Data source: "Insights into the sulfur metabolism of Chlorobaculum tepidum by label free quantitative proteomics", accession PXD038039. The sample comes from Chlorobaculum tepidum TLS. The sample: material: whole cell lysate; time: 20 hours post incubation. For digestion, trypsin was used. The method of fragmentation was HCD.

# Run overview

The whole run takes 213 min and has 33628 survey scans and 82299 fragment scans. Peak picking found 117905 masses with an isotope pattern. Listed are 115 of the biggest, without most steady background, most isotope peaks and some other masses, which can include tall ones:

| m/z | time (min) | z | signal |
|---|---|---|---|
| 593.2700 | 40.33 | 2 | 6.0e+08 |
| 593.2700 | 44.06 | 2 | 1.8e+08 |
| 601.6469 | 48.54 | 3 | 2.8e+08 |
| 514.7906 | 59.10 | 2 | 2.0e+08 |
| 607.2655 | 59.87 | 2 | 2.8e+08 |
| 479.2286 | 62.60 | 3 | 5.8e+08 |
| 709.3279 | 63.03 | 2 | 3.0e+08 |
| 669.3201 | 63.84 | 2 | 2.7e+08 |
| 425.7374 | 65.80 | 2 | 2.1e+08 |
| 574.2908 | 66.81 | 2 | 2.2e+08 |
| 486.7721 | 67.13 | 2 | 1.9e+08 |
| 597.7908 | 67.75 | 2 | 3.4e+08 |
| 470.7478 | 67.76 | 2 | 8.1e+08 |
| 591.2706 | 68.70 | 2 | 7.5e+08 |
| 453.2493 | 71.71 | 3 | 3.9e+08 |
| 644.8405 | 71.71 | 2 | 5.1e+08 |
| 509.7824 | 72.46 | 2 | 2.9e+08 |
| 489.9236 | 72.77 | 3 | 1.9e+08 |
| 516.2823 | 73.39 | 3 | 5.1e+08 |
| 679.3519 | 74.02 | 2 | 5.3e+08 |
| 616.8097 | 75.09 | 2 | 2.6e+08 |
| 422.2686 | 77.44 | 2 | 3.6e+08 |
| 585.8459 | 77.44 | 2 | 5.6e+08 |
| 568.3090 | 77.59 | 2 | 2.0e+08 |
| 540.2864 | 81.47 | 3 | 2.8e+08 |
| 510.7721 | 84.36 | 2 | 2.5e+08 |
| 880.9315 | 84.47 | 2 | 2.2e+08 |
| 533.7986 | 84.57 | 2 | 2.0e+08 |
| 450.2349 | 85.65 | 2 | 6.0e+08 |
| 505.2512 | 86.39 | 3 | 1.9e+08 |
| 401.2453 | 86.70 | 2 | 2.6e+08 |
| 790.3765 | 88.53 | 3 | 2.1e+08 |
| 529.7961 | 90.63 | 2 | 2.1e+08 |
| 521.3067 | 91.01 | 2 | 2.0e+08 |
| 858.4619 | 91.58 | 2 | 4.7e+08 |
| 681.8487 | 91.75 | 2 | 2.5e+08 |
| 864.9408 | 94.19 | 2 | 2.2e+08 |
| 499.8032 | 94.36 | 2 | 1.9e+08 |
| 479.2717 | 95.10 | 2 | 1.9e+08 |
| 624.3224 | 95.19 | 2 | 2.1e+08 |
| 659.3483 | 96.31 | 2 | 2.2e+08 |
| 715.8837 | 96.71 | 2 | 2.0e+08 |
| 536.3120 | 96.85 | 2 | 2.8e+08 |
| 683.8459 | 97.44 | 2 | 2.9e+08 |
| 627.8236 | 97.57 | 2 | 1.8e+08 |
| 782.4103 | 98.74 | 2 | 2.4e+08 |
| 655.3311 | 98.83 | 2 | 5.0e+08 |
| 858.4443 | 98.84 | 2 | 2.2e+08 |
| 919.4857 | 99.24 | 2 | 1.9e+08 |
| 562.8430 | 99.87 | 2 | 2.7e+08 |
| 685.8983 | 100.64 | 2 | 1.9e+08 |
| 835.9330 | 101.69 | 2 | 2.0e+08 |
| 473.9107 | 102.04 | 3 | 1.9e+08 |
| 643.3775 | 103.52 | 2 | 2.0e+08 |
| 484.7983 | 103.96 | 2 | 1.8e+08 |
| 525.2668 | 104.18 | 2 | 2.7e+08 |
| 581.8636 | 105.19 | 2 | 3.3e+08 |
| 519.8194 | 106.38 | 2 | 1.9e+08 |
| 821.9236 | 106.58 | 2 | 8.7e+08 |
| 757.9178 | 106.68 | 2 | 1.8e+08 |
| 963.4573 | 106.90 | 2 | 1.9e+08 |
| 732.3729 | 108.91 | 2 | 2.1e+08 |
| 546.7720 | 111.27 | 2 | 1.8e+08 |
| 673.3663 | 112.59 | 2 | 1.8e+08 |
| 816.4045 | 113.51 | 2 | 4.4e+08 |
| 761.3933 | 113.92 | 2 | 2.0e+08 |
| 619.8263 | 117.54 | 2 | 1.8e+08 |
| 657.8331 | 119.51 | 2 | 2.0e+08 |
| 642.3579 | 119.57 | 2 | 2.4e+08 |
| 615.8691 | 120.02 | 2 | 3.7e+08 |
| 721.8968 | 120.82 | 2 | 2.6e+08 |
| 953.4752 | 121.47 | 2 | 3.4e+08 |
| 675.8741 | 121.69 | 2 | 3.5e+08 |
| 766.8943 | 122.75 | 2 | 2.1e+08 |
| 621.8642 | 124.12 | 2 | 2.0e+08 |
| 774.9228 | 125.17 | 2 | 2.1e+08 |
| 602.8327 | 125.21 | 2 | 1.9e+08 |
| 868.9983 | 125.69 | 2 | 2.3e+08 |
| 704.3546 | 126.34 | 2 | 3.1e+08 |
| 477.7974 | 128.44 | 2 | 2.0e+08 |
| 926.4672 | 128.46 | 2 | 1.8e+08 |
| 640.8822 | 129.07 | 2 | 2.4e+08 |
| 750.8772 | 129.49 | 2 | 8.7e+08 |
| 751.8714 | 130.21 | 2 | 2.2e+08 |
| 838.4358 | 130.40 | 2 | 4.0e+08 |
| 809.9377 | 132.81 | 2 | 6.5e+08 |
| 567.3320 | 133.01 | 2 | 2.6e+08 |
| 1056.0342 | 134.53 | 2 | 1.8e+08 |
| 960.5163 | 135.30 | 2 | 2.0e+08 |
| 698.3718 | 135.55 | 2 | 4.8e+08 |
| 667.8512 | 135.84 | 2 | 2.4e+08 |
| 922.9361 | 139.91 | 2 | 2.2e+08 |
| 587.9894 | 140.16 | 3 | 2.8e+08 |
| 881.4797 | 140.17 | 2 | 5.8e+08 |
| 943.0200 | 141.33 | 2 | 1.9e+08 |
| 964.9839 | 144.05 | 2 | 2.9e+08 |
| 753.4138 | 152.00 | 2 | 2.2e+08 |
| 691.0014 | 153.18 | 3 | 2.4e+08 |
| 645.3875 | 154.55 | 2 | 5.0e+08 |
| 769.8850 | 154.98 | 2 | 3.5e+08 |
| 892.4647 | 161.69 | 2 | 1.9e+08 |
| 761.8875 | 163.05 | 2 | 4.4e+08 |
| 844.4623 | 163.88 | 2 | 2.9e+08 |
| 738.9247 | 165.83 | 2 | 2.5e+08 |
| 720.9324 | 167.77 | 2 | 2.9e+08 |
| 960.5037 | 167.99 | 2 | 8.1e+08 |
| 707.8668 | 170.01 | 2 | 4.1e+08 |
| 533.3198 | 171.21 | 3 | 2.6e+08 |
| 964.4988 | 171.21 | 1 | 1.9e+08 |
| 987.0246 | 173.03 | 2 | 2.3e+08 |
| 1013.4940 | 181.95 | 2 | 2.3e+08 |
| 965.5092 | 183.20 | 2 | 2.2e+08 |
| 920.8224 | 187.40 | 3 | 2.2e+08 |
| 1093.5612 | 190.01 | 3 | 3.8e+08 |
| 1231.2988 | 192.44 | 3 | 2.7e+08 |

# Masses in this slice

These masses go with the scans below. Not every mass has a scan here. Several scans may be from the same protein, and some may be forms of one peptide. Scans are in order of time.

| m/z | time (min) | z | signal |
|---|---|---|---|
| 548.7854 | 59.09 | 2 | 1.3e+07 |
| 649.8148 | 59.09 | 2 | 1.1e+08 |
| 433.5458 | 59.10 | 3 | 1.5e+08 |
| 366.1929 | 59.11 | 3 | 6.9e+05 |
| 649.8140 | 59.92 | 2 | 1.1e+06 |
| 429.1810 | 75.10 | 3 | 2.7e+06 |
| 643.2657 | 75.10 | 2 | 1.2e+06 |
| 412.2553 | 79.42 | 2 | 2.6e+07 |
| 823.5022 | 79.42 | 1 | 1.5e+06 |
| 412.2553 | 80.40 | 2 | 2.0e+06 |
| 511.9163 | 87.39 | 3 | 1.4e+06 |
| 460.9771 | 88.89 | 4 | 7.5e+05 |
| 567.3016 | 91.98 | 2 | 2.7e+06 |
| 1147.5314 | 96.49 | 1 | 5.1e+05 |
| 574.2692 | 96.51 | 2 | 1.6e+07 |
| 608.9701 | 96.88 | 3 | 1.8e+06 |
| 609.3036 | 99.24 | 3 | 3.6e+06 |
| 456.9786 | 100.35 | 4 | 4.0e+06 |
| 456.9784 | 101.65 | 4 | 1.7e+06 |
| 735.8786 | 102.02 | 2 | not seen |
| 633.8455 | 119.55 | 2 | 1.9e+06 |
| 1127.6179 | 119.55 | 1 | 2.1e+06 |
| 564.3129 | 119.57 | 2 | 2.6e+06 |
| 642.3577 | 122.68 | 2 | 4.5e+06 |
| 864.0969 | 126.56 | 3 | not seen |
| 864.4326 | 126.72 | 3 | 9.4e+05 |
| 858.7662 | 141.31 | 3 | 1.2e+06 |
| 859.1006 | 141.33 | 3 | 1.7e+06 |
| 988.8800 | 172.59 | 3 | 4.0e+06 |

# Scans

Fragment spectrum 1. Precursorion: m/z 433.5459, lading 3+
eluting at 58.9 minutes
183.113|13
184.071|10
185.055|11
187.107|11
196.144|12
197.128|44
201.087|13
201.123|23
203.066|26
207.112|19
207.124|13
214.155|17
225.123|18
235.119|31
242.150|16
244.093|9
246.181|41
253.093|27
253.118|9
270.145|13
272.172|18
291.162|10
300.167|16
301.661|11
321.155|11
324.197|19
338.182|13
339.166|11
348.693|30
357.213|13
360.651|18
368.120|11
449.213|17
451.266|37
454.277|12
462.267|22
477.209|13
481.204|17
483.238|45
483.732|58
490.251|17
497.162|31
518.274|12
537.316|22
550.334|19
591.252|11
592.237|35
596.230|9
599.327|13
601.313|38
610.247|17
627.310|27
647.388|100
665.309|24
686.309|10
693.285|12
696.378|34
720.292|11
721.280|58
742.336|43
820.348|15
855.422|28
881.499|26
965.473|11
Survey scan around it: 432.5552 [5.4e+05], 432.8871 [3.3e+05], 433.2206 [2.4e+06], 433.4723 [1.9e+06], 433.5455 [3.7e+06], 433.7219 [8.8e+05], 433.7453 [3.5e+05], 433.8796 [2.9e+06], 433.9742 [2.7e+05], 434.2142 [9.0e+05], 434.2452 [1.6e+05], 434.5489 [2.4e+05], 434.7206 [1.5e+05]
Interpreted peaks:
mz,ion
185.06,b2-H2O+
203.07,b2+
246.18,y2+
357.21,y3-H2O+
368.12,internal DHD
481.20,internal IDHD
483.24,y8-H2O++
483.73,y8-NH3++
490.25,y4+
497.16,internal DHDE
627.31,y5+
742.34,y6+
855.42,y7+
965.47,y8-H2O+
Top candidate: DSIQIDHDEVK
Match probability: 99%
From: Sulfite reductase, dissimilatory-type, alpha subunit (dsrA-1, Q8K5E9)
Likely interfering peptide: YAENEKNPHPVIYR/4 at m/z 433.22, with y2+ 338.18, y3+ 451.27, y4+ 550.33, y5+ 647.39, y7+ 881.50

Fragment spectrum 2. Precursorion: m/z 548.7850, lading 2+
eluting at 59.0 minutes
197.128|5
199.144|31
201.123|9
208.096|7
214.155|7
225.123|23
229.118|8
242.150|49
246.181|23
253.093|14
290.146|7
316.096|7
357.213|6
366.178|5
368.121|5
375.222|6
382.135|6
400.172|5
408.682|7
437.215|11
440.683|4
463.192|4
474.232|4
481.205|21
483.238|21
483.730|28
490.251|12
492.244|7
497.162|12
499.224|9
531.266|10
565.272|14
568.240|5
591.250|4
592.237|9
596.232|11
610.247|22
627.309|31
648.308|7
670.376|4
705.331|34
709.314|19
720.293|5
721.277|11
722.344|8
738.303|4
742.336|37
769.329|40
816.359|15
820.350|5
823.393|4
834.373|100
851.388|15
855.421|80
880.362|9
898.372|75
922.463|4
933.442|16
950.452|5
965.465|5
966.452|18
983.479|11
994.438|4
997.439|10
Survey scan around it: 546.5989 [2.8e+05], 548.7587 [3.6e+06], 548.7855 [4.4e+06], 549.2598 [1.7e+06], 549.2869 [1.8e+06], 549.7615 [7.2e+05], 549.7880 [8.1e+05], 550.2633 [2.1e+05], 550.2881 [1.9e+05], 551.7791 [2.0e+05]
Relative to scan 1, the neutral mass is about 202.06 Da lighter. The two peak together, so the shorter may have broken off the longer in the ion source. Recurring here: that scan's y2+, y4+, y5+, y6+ and y7+.
Interpreted peaks:
mz,ion
201.12,internal ID-CO
214.16,a2+
225.12,b2-NH3+
229.12,internal ID
242.15,b2+
246.18,y2+
253.09,internal DH
357.21,y3-H2O+
366.18,internal IDH
368.12,internal DHD
375.22,y3+
382.14,internal HDE
481.21,internal IDHD
483.24,y8-H2O++
483.73,y8-NH3++
490.25,y4+
492.24,y8++
497.16,internal DHDE
627.31,y5+
722.34,b6+
742.34,y6+
823.39,a7+
851.39,b7+
855.42,y7+
922.46,a8+
950.45,b8+
965.47,y8-H2O+
966.45,y8-NH3+
983.48,y8+
Top candidate: IQIDHDEVK
Match probability: 99%
From: Sulfite reductase, dissimilatory-type, alpha subunit (dsrA-1, Q8K5E9)

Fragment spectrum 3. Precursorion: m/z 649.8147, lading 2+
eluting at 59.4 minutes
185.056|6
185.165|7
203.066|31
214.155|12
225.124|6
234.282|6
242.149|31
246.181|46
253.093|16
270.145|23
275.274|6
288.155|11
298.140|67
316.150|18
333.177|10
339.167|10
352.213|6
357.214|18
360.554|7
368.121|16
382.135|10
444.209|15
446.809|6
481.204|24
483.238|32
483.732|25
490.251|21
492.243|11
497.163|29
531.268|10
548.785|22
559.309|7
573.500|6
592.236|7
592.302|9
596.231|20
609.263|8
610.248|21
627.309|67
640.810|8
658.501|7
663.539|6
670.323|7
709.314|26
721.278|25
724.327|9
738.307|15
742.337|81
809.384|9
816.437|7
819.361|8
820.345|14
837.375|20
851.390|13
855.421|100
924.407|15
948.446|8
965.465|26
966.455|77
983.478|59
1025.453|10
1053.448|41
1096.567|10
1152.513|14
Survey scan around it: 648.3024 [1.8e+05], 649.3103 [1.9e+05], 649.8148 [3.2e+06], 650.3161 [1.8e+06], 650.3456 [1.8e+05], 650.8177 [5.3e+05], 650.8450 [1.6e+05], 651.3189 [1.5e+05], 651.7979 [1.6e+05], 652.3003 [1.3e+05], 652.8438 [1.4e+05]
Same neutral mass as scan 1, in a different charge state. Shared peaks include scan 1's b2+, y2+, y4+, y5+, y6+ and y7+.
Interpreted peaks:
mz,ion
185.06,b2-H2O+
203.07,b2+
214.16,internal IQ-CO
242.15,internal IQ
246.18,y2+
253.09,internal DH
288.16,a3+
298.14,b3-H2O+
316.15,b3+
357.21,y3-H2O+
368.12,internal DHD
382.14,internal HDE
444.21,b4+
481.20,internal IDHD
483.24,y8-H2O++
483.73,y8-NH3++
490.25,y4+
492.24,y8++
497.16,internal DHDE
548.79,y9++
592.30,y10++
627.31,y5+
640.81,precursor-H2O++
724.33,y6-H2O+
742.34,y6+
809.38,b7+
855.42,y7+
924.41,b8+
965.47,y8-H2O+
966.46,y8-NH3+
983.48,y8+
1025.45,a9+
1053.45,b9+
1096.57,y9+
1152.51,b10+
Top candidate: DSIQIDHDEVK
Match probability: 99%
From: Sulfite reductase, dissimilatory-type, alpha subunit (dsrA-1, Q8K5E9)

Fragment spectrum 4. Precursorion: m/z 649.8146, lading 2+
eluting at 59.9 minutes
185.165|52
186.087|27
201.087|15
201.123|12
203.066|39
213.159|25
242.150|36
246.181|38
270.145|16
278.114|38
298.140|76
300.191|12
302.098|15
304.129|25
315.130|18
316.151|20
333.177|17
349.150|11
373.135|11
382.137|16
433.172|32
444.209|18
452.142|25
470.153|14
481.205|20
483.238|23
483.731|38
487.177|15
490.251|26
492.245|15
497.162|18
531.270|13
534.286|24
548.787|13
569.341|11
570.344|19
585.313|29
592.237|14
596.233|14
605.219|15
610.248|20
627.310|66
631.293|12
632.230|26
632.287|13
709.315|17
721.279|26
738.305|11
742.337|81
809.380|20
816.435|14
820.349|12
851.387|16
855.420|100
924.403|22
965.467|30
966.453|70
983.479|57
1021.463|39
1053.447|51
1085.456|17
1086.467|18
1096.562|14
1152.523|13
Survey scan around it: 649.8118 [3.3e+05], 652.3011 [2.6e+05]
Same precursor as scan 3. Recurring here: that scan's y4+, y5+, y6+, y7+, y8+, y8++, y9+ and y9++.
Interpreted peaks:
mz,ion
201.12,internal SI
203.07,b2+
242.15,internal IQ
246.18,y2+
298.14,b3-H2O+
316.15,b3+
382.14,internal HDE
444.21,b4+
481.21,internal IDHD
483.24,y8-H2O++
483.73,y8-NH3++
490.25,y4+
492.25,y8++
497.16,internal DHDE
548.79,y9++
627.31,y5+
742.34,y6+
809.38,b7+
855.42,y7+
924.40,b8+
965.47,y8-H2O+
966.45,y8-NH3+
983.48,y8+
1053.45,b9+
1096.56,y9+
1152.52,b10+
Top candidate: DSIQIDHDEVK
Match probability: 99%
From: Sulfite reductase, dissimilatory-type, alpha subunit (dsrA-1, Q8K5E9)

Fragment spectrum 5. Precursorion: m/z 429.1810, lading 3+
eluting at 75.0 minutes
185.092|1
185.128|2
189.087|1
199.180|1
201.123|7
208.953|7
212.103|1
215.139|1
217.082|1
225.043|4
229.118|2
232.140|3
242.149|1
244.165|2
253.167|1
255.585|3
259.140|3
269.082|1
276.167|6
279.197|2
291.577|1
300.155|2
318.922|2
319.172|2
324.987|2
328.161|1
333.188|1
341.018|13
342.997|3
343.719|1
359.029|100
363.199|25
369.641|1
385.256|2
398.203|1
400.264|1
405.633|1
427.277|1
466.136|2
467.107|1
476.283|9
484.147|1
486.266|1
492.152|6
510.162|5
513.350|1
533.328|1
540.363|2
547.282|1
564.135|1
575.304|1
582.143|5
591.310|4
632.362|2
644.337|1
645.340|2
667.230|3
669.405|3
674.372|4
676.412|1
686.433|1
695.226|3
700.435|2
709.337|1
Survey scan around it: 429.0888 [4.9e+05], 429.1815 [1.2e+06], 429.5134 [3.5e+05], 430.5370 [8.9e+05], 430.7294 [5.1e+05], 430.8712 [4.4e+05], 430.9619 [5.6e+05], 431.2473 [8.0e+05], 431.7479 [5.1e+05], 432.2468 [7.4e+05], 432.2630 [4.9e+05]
Interpreted peaks:
mz,ion
242.15,b2+
259.14,y2-NH3+
276.17,y2+
363.20,y3+
467.11,b4+
476.28,y4+
582.14,b5+
591.31,y5+
667.23,a6+
695.23,b6+
Top candidate: LQDGDIDISTR + an iron(III) ion in place of three protons (+52.911 Da) (site open)
Match probability: 90%
From: Sulfite reductase, dissimilatory-type, alpha subunit (dsrA-1, Q8K5E9)

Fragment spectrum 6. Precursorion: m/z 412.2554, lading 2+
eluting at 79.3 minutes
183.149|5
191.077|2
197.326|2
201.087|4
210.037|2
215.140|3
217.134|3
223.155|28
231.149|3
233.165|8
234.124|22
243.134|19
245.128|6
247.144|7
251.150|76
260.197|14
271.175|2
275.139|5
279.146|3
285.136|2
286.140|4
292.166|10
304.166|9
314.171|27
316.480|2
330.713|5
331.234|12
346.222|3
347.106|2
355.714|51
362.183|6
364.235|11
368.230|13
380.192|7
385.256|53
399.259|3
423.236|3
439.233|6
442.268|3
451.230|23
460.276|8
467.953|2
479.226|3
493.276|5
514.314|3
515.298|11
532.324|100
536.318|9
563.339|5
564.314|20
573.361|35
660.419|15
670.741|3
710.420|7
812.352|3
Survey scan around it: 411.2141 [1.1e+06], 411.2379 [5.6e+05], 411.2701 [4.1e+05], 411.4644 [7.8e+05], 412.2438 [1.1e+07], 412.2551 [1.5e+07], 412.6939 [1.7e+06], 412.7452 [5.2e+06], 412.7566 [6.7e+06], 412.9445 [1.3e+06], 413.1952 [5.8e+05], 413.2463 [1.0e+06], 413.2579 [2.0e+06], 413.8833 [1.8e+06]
Interpreted peaks:
mz,ion
223.16,a2+
247.14,b4++
251.15,b2+
260.20,y2+
314.17,internal LEA
331.23,y3+
346.22,b3-H2O+
355.71,y6++
362.18,internal HLE-H2O
364.24,b3+
380.19,internal HLE
442.27,y4-H2O+
451.23,internal HLEA
460.28,y4+
493.28,b4+
536.32,a5+
564.31,b5+
573.36,y5+
710.42,y6+
Top candidate: LHLEALK
Match probability: 99%
From: Sulfite reductase, dissimilatory-type, alpha subunit (dsrA-1, Q8K5E9)

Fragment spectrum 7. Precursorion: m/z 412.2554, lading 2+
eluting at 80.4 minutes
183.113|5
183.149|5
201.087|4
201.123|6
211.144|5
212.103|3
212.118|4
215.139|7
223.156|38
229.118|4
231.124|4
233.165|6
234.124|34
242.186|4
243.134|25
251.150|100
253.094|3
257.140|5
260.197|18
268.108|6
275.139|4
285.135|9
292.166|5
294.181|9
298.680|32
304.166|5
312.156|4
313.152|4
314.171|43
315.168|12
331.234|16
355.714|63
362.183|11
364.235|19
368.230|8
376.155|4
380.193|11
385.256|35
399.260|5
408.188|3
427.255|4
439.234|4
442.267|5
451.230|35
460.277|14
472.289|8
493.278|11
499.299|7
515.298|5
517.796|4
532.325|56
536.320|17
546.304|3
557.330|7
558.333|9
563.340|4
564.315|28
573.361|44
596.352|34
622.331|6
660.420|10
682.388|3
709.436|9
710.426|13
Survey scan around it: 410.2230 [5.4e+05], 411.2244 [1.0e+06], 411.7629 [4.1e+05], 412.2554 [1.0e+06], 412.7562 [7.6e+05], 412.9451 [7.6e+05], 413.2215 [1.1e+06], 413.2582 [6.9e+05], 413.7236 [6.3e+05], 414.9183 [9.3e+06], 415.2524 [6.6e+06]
Same precursor as scan 6. The peaks in common include scan 6's b4+, b5+, y2+, y3+, y4+, y5+, y6+ and y6++.
Interpreted peaks:
mz,ion
201.09,internal EA
215.14,internal LE-CO
223.16,a2+
242.19,y2-H2O+
243.13,internal LE
251.15,b2+
260.20,y2+
314.17,internal LEA
331.23,y3+
355.71,y6++
362.18,internal HLE-H2O
364.24,b3+
380.19,internal HLE
427.26,internal LEAL
442.27,y4-H2O+
451.23,internal HLEA
460.28,y4+
493.28,b4+
536.32,a5+
546.30,b5-H2O+
564.32,b5+
573.36,y5+
710.43,y6+
Top candidate: LHLEALK
Match probability: 99%
From: Sulfite reductase, dissimilatory-type, alpha subunit (dsrA-1, Q8K5E9)

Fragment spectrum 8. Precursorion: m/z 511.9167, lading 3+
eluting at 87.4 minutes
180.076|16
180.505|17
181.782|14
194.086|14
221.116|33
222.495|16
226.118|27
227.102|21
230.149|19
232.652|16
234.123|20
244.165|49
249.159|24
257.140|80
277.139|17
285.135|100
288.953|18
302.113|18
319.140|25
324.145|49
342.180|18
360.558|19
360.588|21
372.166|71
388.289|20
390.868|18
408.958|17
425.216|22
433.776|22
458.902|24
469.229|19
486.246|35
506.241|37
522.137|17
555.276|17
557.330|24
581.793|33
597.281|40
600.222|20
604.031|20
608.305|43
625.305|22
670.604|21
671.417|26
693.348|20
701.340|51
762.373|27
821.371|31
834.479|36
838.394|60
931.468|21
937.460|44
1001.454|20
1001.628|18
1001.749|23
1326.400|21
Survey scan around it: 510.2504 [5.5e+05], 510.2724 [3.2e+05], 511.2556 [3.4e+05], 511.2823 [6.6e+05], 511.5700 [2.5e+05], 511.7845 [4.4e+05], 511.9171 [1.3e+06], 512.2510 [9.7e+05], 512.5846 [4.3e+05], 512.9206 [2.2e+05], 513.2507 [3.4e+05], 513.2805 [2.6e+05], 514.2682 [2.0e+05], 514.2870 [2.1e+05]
Interpreted peaks:
mz,ion
226.12,internal PQ
227.10,internal PE
257.14,a2+
285.14,b2+
302.11,y2-NH3+
319.14,y2+
372.17,b3+
469.23,y7++
486.25,b8-H2O++
506.24,precursor-NH3+++
581.79,y9++
597.28,b5+
608.31,b10++
625.31,y10++
701.34,y5+
821.37,y6-NH3+
838.39,y6+
937.46,y7+
Top candidate: HFSPQVHRPEWN
Match probability: 99%
From: Sulfite reductase, dissimilatory-type, alpha subunit (dsrA-1, Q8K5E9)

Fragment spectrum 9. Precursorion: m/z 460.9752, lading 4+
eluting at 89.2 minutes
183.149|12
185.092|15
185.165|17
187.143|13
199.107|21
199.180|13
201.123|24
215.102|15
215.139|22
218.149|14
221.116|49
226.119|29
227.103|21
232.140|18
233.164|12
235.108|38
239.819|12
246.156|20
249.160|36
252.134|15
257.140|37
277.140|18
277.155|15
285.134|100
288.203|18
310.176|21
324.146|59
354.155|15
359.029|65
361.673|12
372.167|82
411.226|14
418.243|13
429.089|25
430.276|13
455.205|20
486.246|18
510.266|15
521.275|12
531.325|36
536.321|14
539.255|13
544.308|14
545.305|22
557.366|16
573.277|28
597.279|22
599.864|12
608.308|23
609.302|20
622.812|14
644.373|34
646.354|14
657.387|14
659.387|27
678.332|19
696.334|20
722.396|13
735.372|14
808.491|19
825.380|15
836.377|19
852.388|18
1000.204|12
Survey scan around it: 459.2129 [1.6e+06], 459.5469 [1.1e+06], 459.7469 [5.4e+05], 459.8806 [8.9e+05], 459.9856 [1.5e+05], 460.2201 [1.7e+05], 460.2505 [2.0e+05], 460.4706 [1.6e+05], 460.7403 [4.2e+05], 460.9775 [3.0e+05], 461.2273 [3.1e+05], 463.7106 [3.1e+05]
Relative to scan 8, this peptide measures about 307.14 Da heavier. Shared peaks include that scan's b2+, b3+, b5+ and b10++. Moved by the same mass, divided by the ion's charge: scan 8's y7++ to 622.81 (y9++ here), y9++ to 735.37 (y11++ here).
Interpreted peaks:
mz,ion
257.14,a2+
285.13,b2+
310.18,y2+
354.16,b3-H2O+
372.17,b3+
486.25,b8-H2O++
573.28,y8++
597.28,b5+
608.31,b10++
622.81,y9++
678.33,b6-H2O+
735.37,y11++
852.39,y6+
Top candidate: HFSPQVHRPEW[+15.9949]NYK
Match probability: 70%
Close rivals: other (confidence 30%)
From: Sulfite reductase, dissimilatory-type, alpha subunit (dsrA-1, Q8K5E9), if the peptide is right

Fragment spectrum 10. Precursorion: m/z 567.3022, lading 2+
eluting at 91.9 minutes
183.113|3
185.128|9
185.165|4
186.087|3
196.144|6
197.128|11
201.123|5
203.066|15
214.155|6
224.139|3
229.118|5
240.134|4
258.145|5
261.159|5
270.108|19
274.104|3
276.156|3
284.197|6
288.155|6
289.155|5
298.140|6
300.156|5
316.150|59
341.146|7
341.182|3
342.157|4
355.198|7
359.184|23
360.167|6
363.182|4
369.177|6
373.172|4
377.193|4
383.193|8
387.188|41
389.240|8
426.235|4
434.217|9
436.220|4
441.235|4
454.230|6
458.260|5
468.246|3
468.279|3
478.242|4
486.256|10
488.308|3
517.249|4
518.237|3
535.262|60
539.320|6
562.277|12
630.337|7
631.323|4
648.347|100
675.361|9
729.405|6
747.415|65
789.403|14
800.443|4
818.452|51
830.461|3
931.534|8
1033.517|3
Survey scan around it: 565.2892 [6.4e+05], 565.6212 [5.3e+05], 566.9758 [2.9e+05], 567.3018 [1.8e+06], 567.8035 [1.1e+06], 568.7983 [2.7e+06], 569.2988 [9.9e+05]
Interpreted peaks:
mz,ion
185.13,internal LA
201.12,internal DL-CO
203.07,b2+
229.12,internal DL
284.20,internal LAV
288.16,a3+
298.14,b3-H2O+
300.16,internal DLA
316.15,b3+
359.18,y2-H2O+
360.17,y2-NH3+
369.18,b4-H2O+
377.19,y2+
387.19,b4+
458.26,a5+
468.25,b5-H2O+
478.24,y3+
486.26,b5+
517.25,y4-H2O+
518.24,y4-NH3+
535.26,y4+
630.34,y5-H2O+
631.32,y5-NH3+
648.35,y5+
729.41,y6-H2O+
747.42,y6+
800.44,y7-H2O+
818.45,y7+
931.53,y8+
Top candidate: SDLAVIGTW[+15.9949]R
Match probability: 75%
Close rivals: other (confidence 25%)
From: Sulfite reductase, dissimilatory-type, alpha subunit (dsrA-1, Q8K5E9), if the peptide is right

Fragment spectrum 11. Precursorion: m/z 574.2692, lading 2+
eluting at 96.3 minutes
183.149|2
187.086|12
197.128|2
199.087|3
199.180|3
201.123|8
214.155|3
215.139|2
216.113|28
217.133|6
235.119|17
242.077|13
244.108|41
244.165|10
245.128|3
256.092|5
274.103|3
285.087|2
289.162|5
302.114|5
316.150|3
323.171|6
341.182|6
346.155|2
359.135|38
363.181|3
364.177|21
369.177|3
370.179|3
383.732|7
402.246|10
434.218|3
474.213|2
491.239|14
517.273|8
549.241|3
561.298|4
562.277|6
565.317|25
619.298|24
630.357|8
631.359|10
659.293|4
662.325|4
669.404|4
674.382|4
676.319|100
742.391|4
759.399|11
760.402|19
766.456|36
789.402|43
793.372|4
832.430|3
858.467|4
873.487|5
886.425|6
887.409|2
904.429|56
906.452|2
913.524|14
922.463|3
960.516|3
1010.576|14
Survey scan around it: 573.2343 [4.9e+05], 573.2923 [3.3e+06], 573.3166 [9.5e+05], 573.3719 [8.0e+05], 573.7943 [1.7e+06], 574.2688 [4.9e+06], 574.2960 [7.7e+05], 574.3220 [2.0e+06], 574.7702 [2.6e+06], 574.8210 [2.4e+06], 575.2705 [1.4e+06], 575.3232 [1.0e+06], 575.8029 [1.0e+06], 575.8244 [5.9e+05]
Interpreted peaks:
mz,ion
216.11,a2+
244.11,b2+
302.11,internal WD
346.16,y3-NH3+
359.14,b3+
363.18,y3+
434.22,y4+
474.21,y5-NH3+
491.24,y5+
562.28,y6+
619.30,y7+
659.29,y8-NH3+
676.32,y8+
789.40,y9+
886.43,y10-H2O+
887.41,y10-NH3+
904.43,y10+
Top candidate: GWDLGGAGAGMR
Match probability: 99%
From: Sulfite reductase, dissimilatory-type, alpha subunit (dsrA-1, Q8K5E9)
Likely interfering peptide: HPFPGPGLAVR/2 at m/z 574.32, with b2+ 235.12, y7+ 669.40, y8+ 766.46, y9+ 913.52, y10+ 1010.58

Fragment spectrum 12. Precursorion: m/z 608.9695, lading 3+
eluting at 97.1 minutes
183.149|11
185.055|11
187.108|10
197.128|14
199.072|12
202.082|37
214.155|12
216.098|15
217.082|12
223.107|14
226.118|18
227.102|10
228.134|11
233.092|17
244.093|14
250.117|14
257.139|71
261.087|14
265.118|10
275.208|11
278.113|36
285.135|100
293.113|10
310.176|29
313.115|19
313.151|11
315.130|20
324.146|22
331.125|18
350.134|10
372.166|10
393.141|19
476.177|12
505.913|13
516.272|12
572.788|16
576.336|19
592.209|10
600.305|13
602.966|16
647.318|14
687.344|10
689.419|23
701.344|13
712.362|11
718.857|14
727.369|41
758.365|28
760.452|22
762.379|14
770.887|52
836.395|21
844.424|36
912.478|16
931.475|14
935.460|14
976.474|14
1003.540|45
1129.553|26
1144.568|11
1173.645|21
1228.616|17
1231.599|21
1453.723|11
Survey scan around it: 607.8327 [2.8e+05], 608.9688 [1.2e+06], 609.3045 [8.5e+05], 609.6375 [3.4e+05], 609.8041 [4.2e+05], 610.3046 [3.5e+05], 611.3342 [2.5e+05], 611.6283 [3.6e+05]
Compared with scan 8, this peptide measures about 291.16 Da heavier. Shared peaks include that scan's b2+ and b3+. Shifted by that mass, divided by the ion's charge: scan 8's y6+ to 1129.55 (y8+ here), y7+ to 1228.62 (y9+ here), y9++ to 727.37 (y11++ here), y10++ to 770.89 (y12++ here).
Interpreted peaks:
mz,ion
257.14,a2+
285.14,b2+
310.18,y2+
313.15,internal SPQ
372.17,b3+
602.97,precursor-H2O+++
701.34,b11++
718.86,y11-NH3++
727.37,y11++
758.37,b12++
762.38,y12-NH3++
770.89,y12++
836.40,y6+
844.42,y13++
1129.55,y8+
1228.62,y9+
1453.72,y11+
Top candidate: HFSPQVHRPEWNYK
Match probability: 99%
From: Sulfite reductase, dissimilatory-type, alpha subunit (dsrA-1, Q8K5E9)

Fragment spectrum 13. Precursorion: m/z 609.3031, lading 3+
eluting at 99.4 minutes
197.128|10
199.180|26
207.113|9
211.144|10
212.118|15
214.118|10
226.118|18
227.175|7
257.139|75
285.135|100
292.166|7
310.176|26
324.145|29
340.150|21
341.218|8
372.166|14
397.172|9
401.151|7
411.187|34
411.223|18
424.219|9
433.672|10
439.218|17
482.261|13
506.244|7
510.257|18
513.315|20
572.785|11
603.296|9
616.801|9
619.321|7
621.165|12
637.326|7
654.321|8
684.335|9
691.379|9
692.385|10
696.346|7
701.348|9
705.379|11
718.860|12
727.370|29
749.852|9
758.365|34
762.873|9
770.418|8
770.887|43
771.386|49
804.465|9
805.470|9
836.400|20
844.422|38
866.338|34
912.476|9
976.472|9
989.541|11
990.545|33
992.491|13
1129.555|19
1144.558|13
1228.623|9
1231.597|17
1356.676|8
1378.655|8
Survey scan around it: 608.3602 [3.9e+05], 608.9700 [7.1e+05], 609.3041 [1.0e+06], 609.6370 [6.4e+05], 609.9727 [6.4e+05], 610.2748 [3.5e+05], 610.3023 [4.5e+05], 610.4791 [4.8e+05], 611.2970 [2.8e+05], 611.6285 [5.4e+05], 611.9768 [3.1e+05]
Interpreted peaks:
mz,ion
226.12,internal PQ
257.14,a2+
285.14,b2+
292.17,y2-H2O+
310.18,y2+
372.17,b3+
424.22,y3+
603.30,precursor-NH3+++
696.35,b6+
701.35,b11++
718.86,y11-NH3++
727.37,y11++
749.85,b12-NH3++
758.37,b12++
770.89,y12++
771.39,y12++ isotope
836.40,y6+
844.42,y13++
992.49,y7+
1129.56,y8+
1228.62,y9+
1356.68,y10+
Top candidate: HFSPQVHRPEWNYK with an M+1 precursor
Match probability: 99%
From: Sulfite reductase, dissimilatory-type, alpha subunit (dsrA-1, Q8K5E9)

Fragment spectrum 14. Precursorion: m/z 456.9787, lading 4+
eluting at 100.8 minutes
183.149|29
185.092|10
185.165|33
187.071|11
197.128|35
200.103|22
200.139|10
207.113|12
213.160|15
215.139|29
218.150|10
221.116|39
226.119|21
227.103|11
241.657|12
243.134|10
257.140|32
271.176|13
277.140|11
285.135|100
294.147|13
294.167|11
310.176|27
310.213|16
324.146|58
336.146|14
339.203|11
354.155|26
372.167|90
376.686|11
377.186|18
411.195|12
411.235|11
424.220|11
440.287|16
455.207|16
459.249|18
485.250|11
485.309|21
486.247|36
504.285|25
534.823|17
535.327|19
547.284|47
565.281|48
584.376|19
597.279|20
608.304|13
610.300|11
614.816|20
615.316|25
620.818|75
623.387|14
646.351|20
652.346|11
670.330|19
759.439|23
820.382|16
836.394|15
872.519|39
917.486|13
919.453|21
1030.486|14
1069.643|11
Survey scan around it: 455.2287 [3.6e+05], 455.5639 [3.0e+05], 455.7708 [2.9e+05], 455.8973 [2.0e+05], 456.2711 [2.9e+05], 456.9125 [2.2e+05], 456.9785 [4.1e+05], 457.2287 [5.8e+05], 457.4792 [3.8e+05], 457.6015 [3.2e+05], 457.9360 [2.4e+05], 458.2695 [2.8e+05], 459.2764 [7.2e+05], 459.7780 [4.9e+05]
Same neutral mass as scan 12, in a different charge state, but 4 min later. Shared peaks include scan 12's b2+, b3+, y2+ and y6+.
Interpreted peaks:
mz,ion
257.14,a2+
285.14,b2+
310.18,y2+
354.16,b3-H2O+
372.17,b3+
377.19,y8+++
424.22,y3+
485.25,y11+++
565.28,y8++
597.28,b5+
608.30,b10++
610.30,y4+
614.82,y9++
615.32,y9++ isotope
670.33,y10-NH3++
836.39,y6+
Top candidate: HFSPQVHRPEWNYK
Match probability: 99%
From: Sulfite reductase, dissimilatory-type, alpha subunit (dsrA-1, Q8K5E9)

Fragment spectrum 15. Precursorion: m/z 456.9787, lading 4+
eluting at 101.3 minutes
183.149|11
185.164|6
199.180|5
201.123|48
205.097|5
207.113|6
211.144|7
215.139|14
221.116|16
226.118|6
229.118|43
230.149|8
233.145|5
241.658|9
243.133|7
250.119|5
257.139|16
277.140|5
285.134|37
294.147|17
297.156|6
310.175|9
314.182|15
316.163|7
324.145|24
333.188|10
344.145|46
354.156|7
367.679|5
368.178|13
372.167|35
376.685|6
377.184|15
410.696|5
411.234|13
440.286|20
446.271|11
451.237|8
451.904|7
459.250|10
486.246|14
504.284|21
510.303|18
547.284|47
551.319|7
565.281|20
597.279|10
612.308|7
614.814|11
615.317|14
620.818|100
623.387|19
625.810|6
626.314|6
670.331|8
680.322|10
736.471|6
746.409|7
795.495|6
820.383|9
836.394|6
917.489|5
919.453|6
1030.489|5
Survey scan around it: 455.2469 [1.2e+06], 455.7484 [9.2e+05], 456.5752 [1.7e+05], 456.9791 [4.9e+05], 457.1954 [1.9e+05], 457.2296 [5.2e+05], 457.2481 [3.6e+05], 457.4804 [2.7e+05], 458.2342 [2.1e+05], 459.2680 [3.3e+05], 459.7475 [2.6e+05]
The same precursor as scan 14. The peaks in common include scan 14's b2+, b3+, b5+, y2+, y6+, y8++ and y9++.
Interpreted peaks:
mz,ion
257.14,a2+
285.13,b2+
310.18,y2+
354.16,b3-H2O+
372.17,b3+
565.28,y8++
597.28,b5+
614.81,y9++
615.32,y9++ isotope
670.33,y10-NH3++
836.39,y6+
Top candidate: HFSPQVHRPEWNYK
Match probability: 90%
From: Sulfite reductase, dissimilatory-type, alpha subunit (dsrA-1, Q8K5E9)

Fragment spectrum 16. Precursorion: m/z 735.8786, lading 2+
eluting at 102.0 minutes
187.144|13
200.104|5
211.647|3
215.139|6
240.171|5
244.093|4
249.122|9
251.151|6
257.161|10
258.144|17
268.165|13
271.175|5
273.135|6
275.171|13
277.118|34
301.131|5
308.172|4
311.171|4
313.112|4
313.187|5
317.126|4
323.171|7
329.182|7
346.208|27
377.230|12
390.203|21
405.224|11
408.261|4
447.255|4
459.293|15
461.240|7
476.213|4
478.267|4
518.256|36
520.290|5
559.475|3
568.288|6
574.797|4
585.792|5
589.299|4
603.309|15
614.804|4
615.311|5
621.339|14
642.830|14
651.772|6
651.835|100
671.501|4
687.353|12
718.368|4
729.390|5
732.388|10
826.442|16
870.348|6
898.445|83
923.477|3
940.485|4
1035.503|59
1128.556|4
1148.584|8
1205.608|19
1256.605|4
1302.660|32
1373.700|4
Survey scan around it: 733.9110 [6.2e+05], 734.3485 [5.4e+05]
Interpreted peaks:
mz,ion
251.15,internal LH
268.17,internal PGL
271.18,y2-NH3+
273.14,internal HY-CO
301.13,internal HY
308.17,internal GLH
323.17,b4+
405.22,internal PGLH
518.26,y8++
520.29,y4+
568.29,internal PGLHY
574.80,y9++
603.31,y10++
621.34,y5+
642.83,y11-H2O++
651.84,y11++
687.35,y12++
718.37,b7-H2O+
898.45,y7+
1035.50,y8+
1148.58,y9+
1205.61,y10+
1302.66,y11+
1373.70,y12+
Top candidate: PAPGLHYNTTMLR
Match probability: 99%
From: Sulfite reductase, dissimilatory-type, alpha subunit (dsrA-1, Q8K5E9)

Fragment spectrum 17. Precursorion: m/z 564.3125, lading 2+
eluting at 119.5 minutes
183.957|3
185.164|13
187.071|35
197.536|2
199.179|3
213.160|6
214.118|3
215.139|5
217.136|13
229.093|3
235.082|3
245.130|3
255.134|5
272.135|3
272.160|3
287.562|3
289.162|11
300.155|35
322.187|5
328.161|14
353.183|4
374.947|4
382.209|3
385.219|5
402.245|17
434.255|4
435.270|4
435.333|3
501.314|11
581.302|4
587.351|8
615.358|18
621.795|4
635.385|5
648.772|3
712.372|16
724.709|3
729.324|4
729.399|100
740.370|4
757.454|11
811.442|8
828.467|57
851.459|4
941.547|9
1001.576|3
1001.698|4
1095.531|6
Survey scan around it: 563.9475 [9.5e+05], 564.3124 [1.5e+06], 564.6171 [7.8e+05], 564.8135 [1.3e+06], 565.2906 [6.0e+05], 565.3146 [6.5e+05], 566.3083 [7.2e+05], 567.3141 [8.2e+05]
Interpreted peaks:
mz,ion
185.16,internal LV-CO
187.07,b2+
213.16,internal LV
214.12,internal VN
229.09,internal NN
272.14,y2-NH3+
272.16,a3+
289.16,y2+
300.16,b3+
328.16,internal VNN
385.22,y3-NH3+
402.25,y3+
501.31,y4+
615.36,y5+
712.37,y6-NH3+
729.40,y6+
811.44,y7-NH3+
828.47,y7+
941.55,y8+
Top candidate: DALVNNVINR
Match probability: 99%
From: Sulfite reductase, dissimilatory-type, alpha subunit (dsrA-1, Q8K5E9)

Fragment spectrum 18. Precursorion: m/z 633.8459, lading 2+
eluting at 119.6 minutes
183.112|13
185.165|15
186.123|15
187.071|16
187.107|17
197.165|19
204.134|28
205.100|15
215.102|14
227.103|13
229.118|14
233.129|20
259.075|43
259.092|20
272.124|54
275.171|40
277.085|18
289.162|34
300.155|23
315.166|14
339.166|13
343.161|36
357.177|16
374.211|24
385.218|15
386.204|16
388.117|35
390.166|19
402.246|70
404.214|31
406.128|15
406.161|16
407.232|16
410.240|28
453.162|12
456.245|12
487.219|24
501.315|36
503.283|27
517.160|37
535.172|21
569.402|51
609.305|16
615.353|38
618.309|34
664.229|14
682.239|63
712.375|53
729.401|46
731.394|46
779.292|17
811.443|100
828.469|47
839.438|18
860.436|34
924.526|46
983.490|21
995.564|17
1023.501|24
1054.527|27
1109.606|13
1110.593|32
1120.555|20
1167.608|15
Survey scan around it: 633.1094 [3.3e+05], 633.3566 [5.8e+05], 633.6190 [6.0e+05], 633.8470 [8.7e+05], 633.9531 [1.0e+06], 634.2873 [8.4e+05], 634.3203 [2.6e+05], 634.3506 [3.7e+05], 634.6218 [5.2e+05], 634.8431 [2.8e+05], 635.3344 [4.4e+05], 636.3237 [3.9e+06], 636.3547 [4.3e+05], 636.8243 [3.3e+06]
Compared with scan 17, this peptide measures about 139.07 Da heavier. The two peak together, so the shorter may have broken off the longer in the ion source. Shared peaks include scan 17's y2+, y3+, y4+ and y5+.
Interpreted peaks:
mz,ion
272.12,b3+
289.16,y2+
300.16,internal DAL
315.17,a4+
343.16,b4+
385.22,y3-NH3+
402.25,y3+
456.25,b5+
501.32,y4+
615.35,y5+
712.38,y6+
811.44,y7+
924.53,y8+
995.56,y9+
1110.59,y10+
Top candidate: GVDALVN[-17.0265]NVINR
Match probability: 60%
Close rivals: other (confidence 40%)
From: Sulfite reductase, dissimilatory-type, alpha subunit (dsrA-1, Q8K5E9), if the peptide is right

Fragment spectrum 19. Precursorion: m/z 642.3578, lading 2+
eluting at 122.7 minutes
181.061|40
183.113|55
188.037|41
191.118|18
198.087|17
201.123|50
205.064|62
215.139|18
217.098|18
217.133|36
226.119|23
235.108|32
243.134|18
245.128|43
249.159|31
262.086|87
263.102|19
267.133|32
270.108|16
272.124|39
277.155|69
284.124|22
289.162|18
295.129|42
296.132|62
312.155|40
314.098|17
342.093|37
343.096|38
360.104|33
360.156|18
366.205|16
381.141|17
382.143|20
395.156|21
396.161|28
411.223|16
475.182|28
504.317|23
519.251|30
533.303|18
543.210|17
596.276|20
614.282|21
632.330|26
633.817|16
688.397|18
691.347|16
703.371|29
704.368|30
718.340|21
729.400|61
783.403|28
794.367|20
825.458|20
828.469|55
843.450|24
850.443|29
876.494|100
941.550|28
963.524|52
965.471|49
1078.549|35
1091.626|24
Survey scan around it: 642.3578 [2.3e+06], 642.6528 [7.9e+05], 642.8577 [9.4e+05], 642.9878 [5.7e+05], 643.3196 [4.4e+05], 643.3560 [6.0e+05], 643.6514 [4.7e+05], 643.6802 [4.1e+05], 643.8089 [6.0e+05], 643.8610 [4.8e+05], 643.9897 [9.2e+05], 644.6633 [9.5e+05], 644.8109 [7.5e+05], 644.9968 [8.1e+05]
Against scan 17, the neutral mass is about 156.09 Da heavier. Recurring here: scan 17's y2+, y6+, y7+ and y8+.
Interpreted peaks:
mz,ion
272.12,b3+
289.16,y2+
729.40,y6+
783.40,b8+
828.47,y7+
941.55,y8+
Top candidate: GVDALVNNVINR
Match probability: 90%
From: Sulfite reductase, dissimilatory-type, alpha subunit (dsrA-1, Q8K5E9)
Likely interfering peptide: NM[+15.9949]VPFDDKSPFVTSGIR/3 at m/z 642.65, with b2+ 262.09, y5+ 533.30, y8+ 876.49, y9+ 963.52, y10+ 1091.63

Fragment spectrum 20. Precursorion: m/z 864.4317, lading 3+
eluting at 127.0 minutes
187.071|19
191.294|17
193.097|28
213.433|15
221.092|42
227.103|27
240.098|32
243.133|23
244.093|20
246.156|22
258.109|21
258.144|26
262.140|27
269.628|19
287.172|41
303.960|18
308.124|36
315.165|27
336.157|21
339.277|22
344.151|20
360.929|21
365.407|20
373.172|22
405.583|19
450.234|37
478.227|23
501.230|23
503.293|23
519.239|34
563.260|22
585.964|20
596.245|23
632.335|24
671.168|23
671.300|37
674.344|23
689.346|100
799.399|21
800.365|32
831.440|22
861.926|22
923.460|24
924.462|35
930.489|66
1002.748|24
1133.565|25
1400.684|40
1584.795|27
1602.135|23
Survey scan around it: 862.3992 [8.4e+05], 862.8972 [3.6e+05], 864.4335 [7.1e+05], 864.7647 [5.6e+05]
Interpreted peaks:
mz,ion
193.10,a2+
221.09,b2+
240.10,internal EQ-H2O
243.13,internal IE
244.09,internal QD
258.11,internal EQ
258.14,internal SGI
262.14,y2+
308.12,b3+
315.17,internal GSGI
373.17,y3-NH3+
450.23,a5+
478.23,b5+
501.23,y4-H2O+
519.24,y4+
674.34,b7-H2O+
689.35,y6+
799.40,y7-H2O+
930.49,y8+
1133.57,y21-NH3++
1400.68,b14+
1584.80,y15-CH4SO+
Top candidate: YGSGIITLHGQTGDIM[+15.9949]LQGIEQDK with an M+1 precursor
Match probability: 90%
From: Sulfite reductase, dissimilatory-type, alpha subunit (dsrA-1, Q8K5E9)

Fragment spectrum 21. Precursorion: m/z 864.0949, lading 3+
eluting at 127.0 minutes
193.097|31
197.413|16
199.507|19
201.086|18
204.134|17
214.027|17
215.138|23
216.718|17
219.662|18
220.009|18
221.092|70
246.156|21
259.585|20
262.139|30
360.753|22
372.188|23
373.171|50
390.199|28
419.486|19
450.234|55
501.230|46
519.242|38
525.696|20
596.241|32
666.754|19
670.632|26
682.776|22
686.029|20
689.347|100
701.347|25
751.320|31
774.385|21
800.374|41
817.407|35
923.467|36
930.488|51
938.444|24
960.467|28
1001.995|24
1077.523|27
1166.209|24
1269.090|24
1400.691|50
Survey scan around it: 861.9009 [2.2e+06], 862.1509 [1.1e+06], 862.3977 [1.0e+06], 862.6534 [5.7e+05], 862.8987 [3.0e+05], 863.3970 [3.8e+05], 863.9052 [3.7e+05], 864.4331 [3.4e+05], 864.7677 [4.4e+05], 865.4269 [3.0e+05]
Interpreted peaks:
mz,ion
193.10,a2+
215.14,internal IT
221.09,b2+
262.14,y2+
372.19,y3-H2O+
373.17,y3-NH3+
390.20,y3+
501.23,y4-H2O+
519.24,y4+
689.35,y6+
800.37,y7-NH3+
817.41,y7+
930.49,y8+
1077.52,y9+
1400.69,b14+
Top candidate: YGSGIITLHGQTGDIM[+15.9949]LQGIEQDK
Match probability: 90%
From: Sulfite reductase, dissimilatory-type, alpha subunit (dsrA-1, Q8K5E9)

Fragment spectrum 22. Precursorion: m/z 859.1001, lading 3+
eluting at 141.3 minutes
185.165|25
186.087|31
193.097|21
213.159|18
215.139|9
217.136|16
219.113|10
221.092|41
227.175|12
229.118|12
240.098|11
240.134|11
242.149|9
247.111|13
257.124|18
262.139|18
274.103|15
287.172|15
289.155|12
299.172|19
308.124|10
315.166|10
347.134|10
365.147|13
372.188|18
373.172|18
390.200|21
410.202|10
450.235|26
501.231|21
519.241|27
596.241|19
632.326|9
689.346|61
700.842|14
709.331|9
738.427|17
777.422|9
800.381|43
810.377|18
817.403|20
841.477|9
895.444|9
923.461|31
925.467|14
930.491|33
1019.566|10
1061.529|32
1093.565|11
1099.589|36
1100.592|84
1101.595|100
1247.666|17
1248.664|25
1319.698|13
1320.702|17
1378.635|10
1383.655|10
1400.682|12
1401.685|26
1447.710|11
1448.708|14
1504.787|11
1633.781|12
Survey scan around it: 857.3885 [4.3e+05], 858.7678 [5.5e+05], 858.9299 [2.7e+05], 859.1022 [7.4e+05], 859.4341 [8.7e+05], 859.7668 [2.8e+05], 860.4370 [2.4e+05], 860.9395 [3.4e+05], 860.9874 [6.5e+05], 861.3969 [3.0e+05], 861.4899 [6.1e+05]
Interpreted peaks:
mz,ion
193.10,a2+
221.09,b2+
262.14,y2+
274.10,internal TGD
299.17,internal LQG
308.12,b3+
315.17,internal GSGI
347.13,b4-H2O+
365.15,b4+
372.19,y3-H2O+
373.17,y3-NH3+
390.20,y3+
501.23,y4-H2O+
519.24,y4+
632.33,y5+
689.35,y6+
700.84,b14++
800.38,y7-NH3+
817.40,y7+
930.49,y8+
1061.53,y9+
1383.66,b14-NH3+
1400.68,b14+
1401.69,b14+ isotope
1447.71,y13+
1448.71,y13+ isotope
Top candidate: YGSGIITLHGQTGDIMLQGIEQDK with an M+1 precursor
Match probability: 99%
From: Sulfite reductase, dissimilatory-type, alpha subunit (dsrA-1, Q8K5E9)

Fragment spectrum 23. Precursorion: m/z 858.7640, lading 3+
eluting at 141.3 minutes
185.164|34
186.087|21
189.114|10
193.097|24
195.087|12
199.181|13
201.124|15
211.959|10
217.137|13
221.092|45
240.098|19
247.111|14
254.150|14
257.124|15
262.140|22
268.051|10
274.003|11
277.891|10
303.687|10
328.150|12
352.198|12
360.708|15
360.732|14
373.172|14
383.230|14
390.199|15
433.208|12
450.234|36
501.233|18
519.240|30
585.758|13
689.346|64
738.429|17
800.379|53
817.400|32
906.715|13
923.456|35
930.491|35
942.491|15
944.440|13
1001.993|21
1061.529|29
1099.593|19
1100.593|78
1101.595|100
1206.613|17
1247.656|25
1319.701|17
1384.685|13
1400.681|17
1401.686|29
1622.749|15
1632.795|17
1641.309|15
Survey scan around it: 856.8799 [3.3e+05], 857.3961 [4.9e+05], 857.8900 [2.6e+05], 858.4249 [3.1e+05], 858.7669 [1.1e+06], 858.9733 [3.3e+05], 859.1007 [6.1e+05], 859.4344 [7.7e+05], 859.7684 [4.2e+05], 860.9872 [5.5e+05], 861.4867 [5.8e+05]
Compared with scan 21, the neutral mass is about 15.99 Da lighter. Shared peaks include scan 21's b2+, b14+, y2+, y3+, y4+, y6+, y7+ and y8+. Shifted by that mass: that scan's y9+ to 1061.53.
Interpreted peaks:
mz,ion
193.10,a2+
221.09,b2+
262.14,y2+
352.20,internal TLH
373.17,y3-NH3+
390.20,y3+
501.23,y4-H2O+
519.24,y4+
689.35,y6+
800.38,y7-NH3+
817.40,y7+
930.49,y8+
1061.53,y9+
1400.68,b14+
1632.80,y15+
Top candidate: YGSGIITLHGQTGDIMLQGIEQDK
Match probability: 90%
From: Sulfite reductase, dissimilatory-type, alpha subunit (dsrA-1, Q8K5E9)

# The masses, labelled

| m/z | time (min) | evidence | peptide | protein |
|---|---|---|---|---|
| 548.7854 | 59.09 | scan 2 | IQIDHDEVK | dsrA-1 |
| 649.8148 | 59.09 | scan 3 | DSIQIDHDEVK | dsrA-1 |
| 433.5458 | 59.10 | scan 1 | DSIQIDHDEVK | dsrA-1 |
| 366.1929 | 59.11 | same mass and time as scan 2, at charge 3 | IQIDHDEVK | dsrA-1 |
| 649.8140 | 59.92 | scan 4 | DSIQIDHDEVK | dsrA-1 |
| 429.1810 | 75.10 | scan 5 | LQDGDIDISTR with an iron(III) ion in place of three protons (+52.911 Da) (unlocalised) | dsrA-1 |
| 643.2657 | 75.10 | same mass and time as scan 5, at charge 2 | LQDGDIDISTR with an iron(III) ion in place of three protons (+52.911 Da) (unlocalised) | dsrA-1 |
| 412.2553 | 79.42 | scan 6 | LHLEALK | dsrA-1 |
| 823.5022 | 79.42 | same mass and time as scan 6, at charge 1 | LHLEALK | dsrA-1 |
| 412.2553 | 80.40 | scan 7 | LHLEALK | dsrA-1 |
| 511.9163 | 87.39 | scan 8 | HFSPQVHRPEWN | dsrA-1 |
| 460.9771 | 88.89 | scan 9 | HFSPQVHRPEW[+15.9949]NYK (uncertain) | dsrA-1, if the peptide is right |
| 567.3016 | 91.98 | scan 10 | SDLAVIGTW[+15.9949]R (uncertain) | dsrA-1, if the peptide is right |
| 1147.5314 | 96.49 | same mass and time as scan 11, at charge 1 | GWDLGGAGAGMR | dsrA-1 |
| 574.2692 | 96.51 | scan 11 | GWDLGGAGAGMR | dsrA-1 |
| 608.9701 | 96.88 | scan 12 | HFSPQVHRPEWNYK | dsrA-1 |
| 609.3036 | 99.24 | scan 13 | HFSPQVHRPEWNYK with an M+1 precursor | dsrA-1 |
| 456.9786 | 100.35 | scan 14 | HFSPQVHRPEWNYK | dsrA-1 |
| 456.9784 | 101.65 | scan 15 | HFSPQVHRPEWNYK | dsrA-1 |
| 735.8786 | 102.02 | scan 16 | PAPGLHYNTTMLR | dsrA-1 |
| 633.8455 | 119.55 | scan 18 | GVDALVN[-17.0265]NVINR (uncertain) | dsrA-1, if the peptide is right |
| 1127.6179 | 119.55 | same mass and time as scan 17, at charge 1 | DALVNNVINR | dsrA-1 |
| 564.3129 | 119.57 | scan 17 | DALVNNVINR | dsrA-1 |
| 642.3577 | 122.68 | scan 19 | GVDALVNNVINR | dsrA-1 |
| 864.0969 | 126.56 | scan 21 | YGSGIITLHGQTGDIM[+15.9949]LQGIEQDK | dsrA-1 |
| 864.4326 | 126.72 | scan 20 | YGSGIITLHGQTGDIM[+15.9949]LQGIEQDK with an M+1 precursor | dsrA-1 |
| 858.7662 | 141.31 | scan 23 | YGSGIITLHGQTGDIMLQGIEQDK | dsrA-1 |
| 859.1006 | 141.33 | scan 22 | YGSGIITLHGQTGDIMLQGIEQDK with an M+1 precursor | dsrA-1 |
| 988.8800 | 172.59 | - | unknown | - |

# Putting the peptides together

- Scans 1, 2, 3, 4, 5, 6, 7, 8, 11, 12, 13, 14, 15, 16, 17, 19, 20, 21, 22 and 23: 11 peptides of Sulfite reductase, dissimilatory-type, alpha subunit (dsrA-1, Q8K5E9). These scans cover residues 115-127, 136-159, 171-182, 203-223, 252-262, 269-280 and 288-298 of its 416 residues. Scans 9, 10 and 18 may belong here too.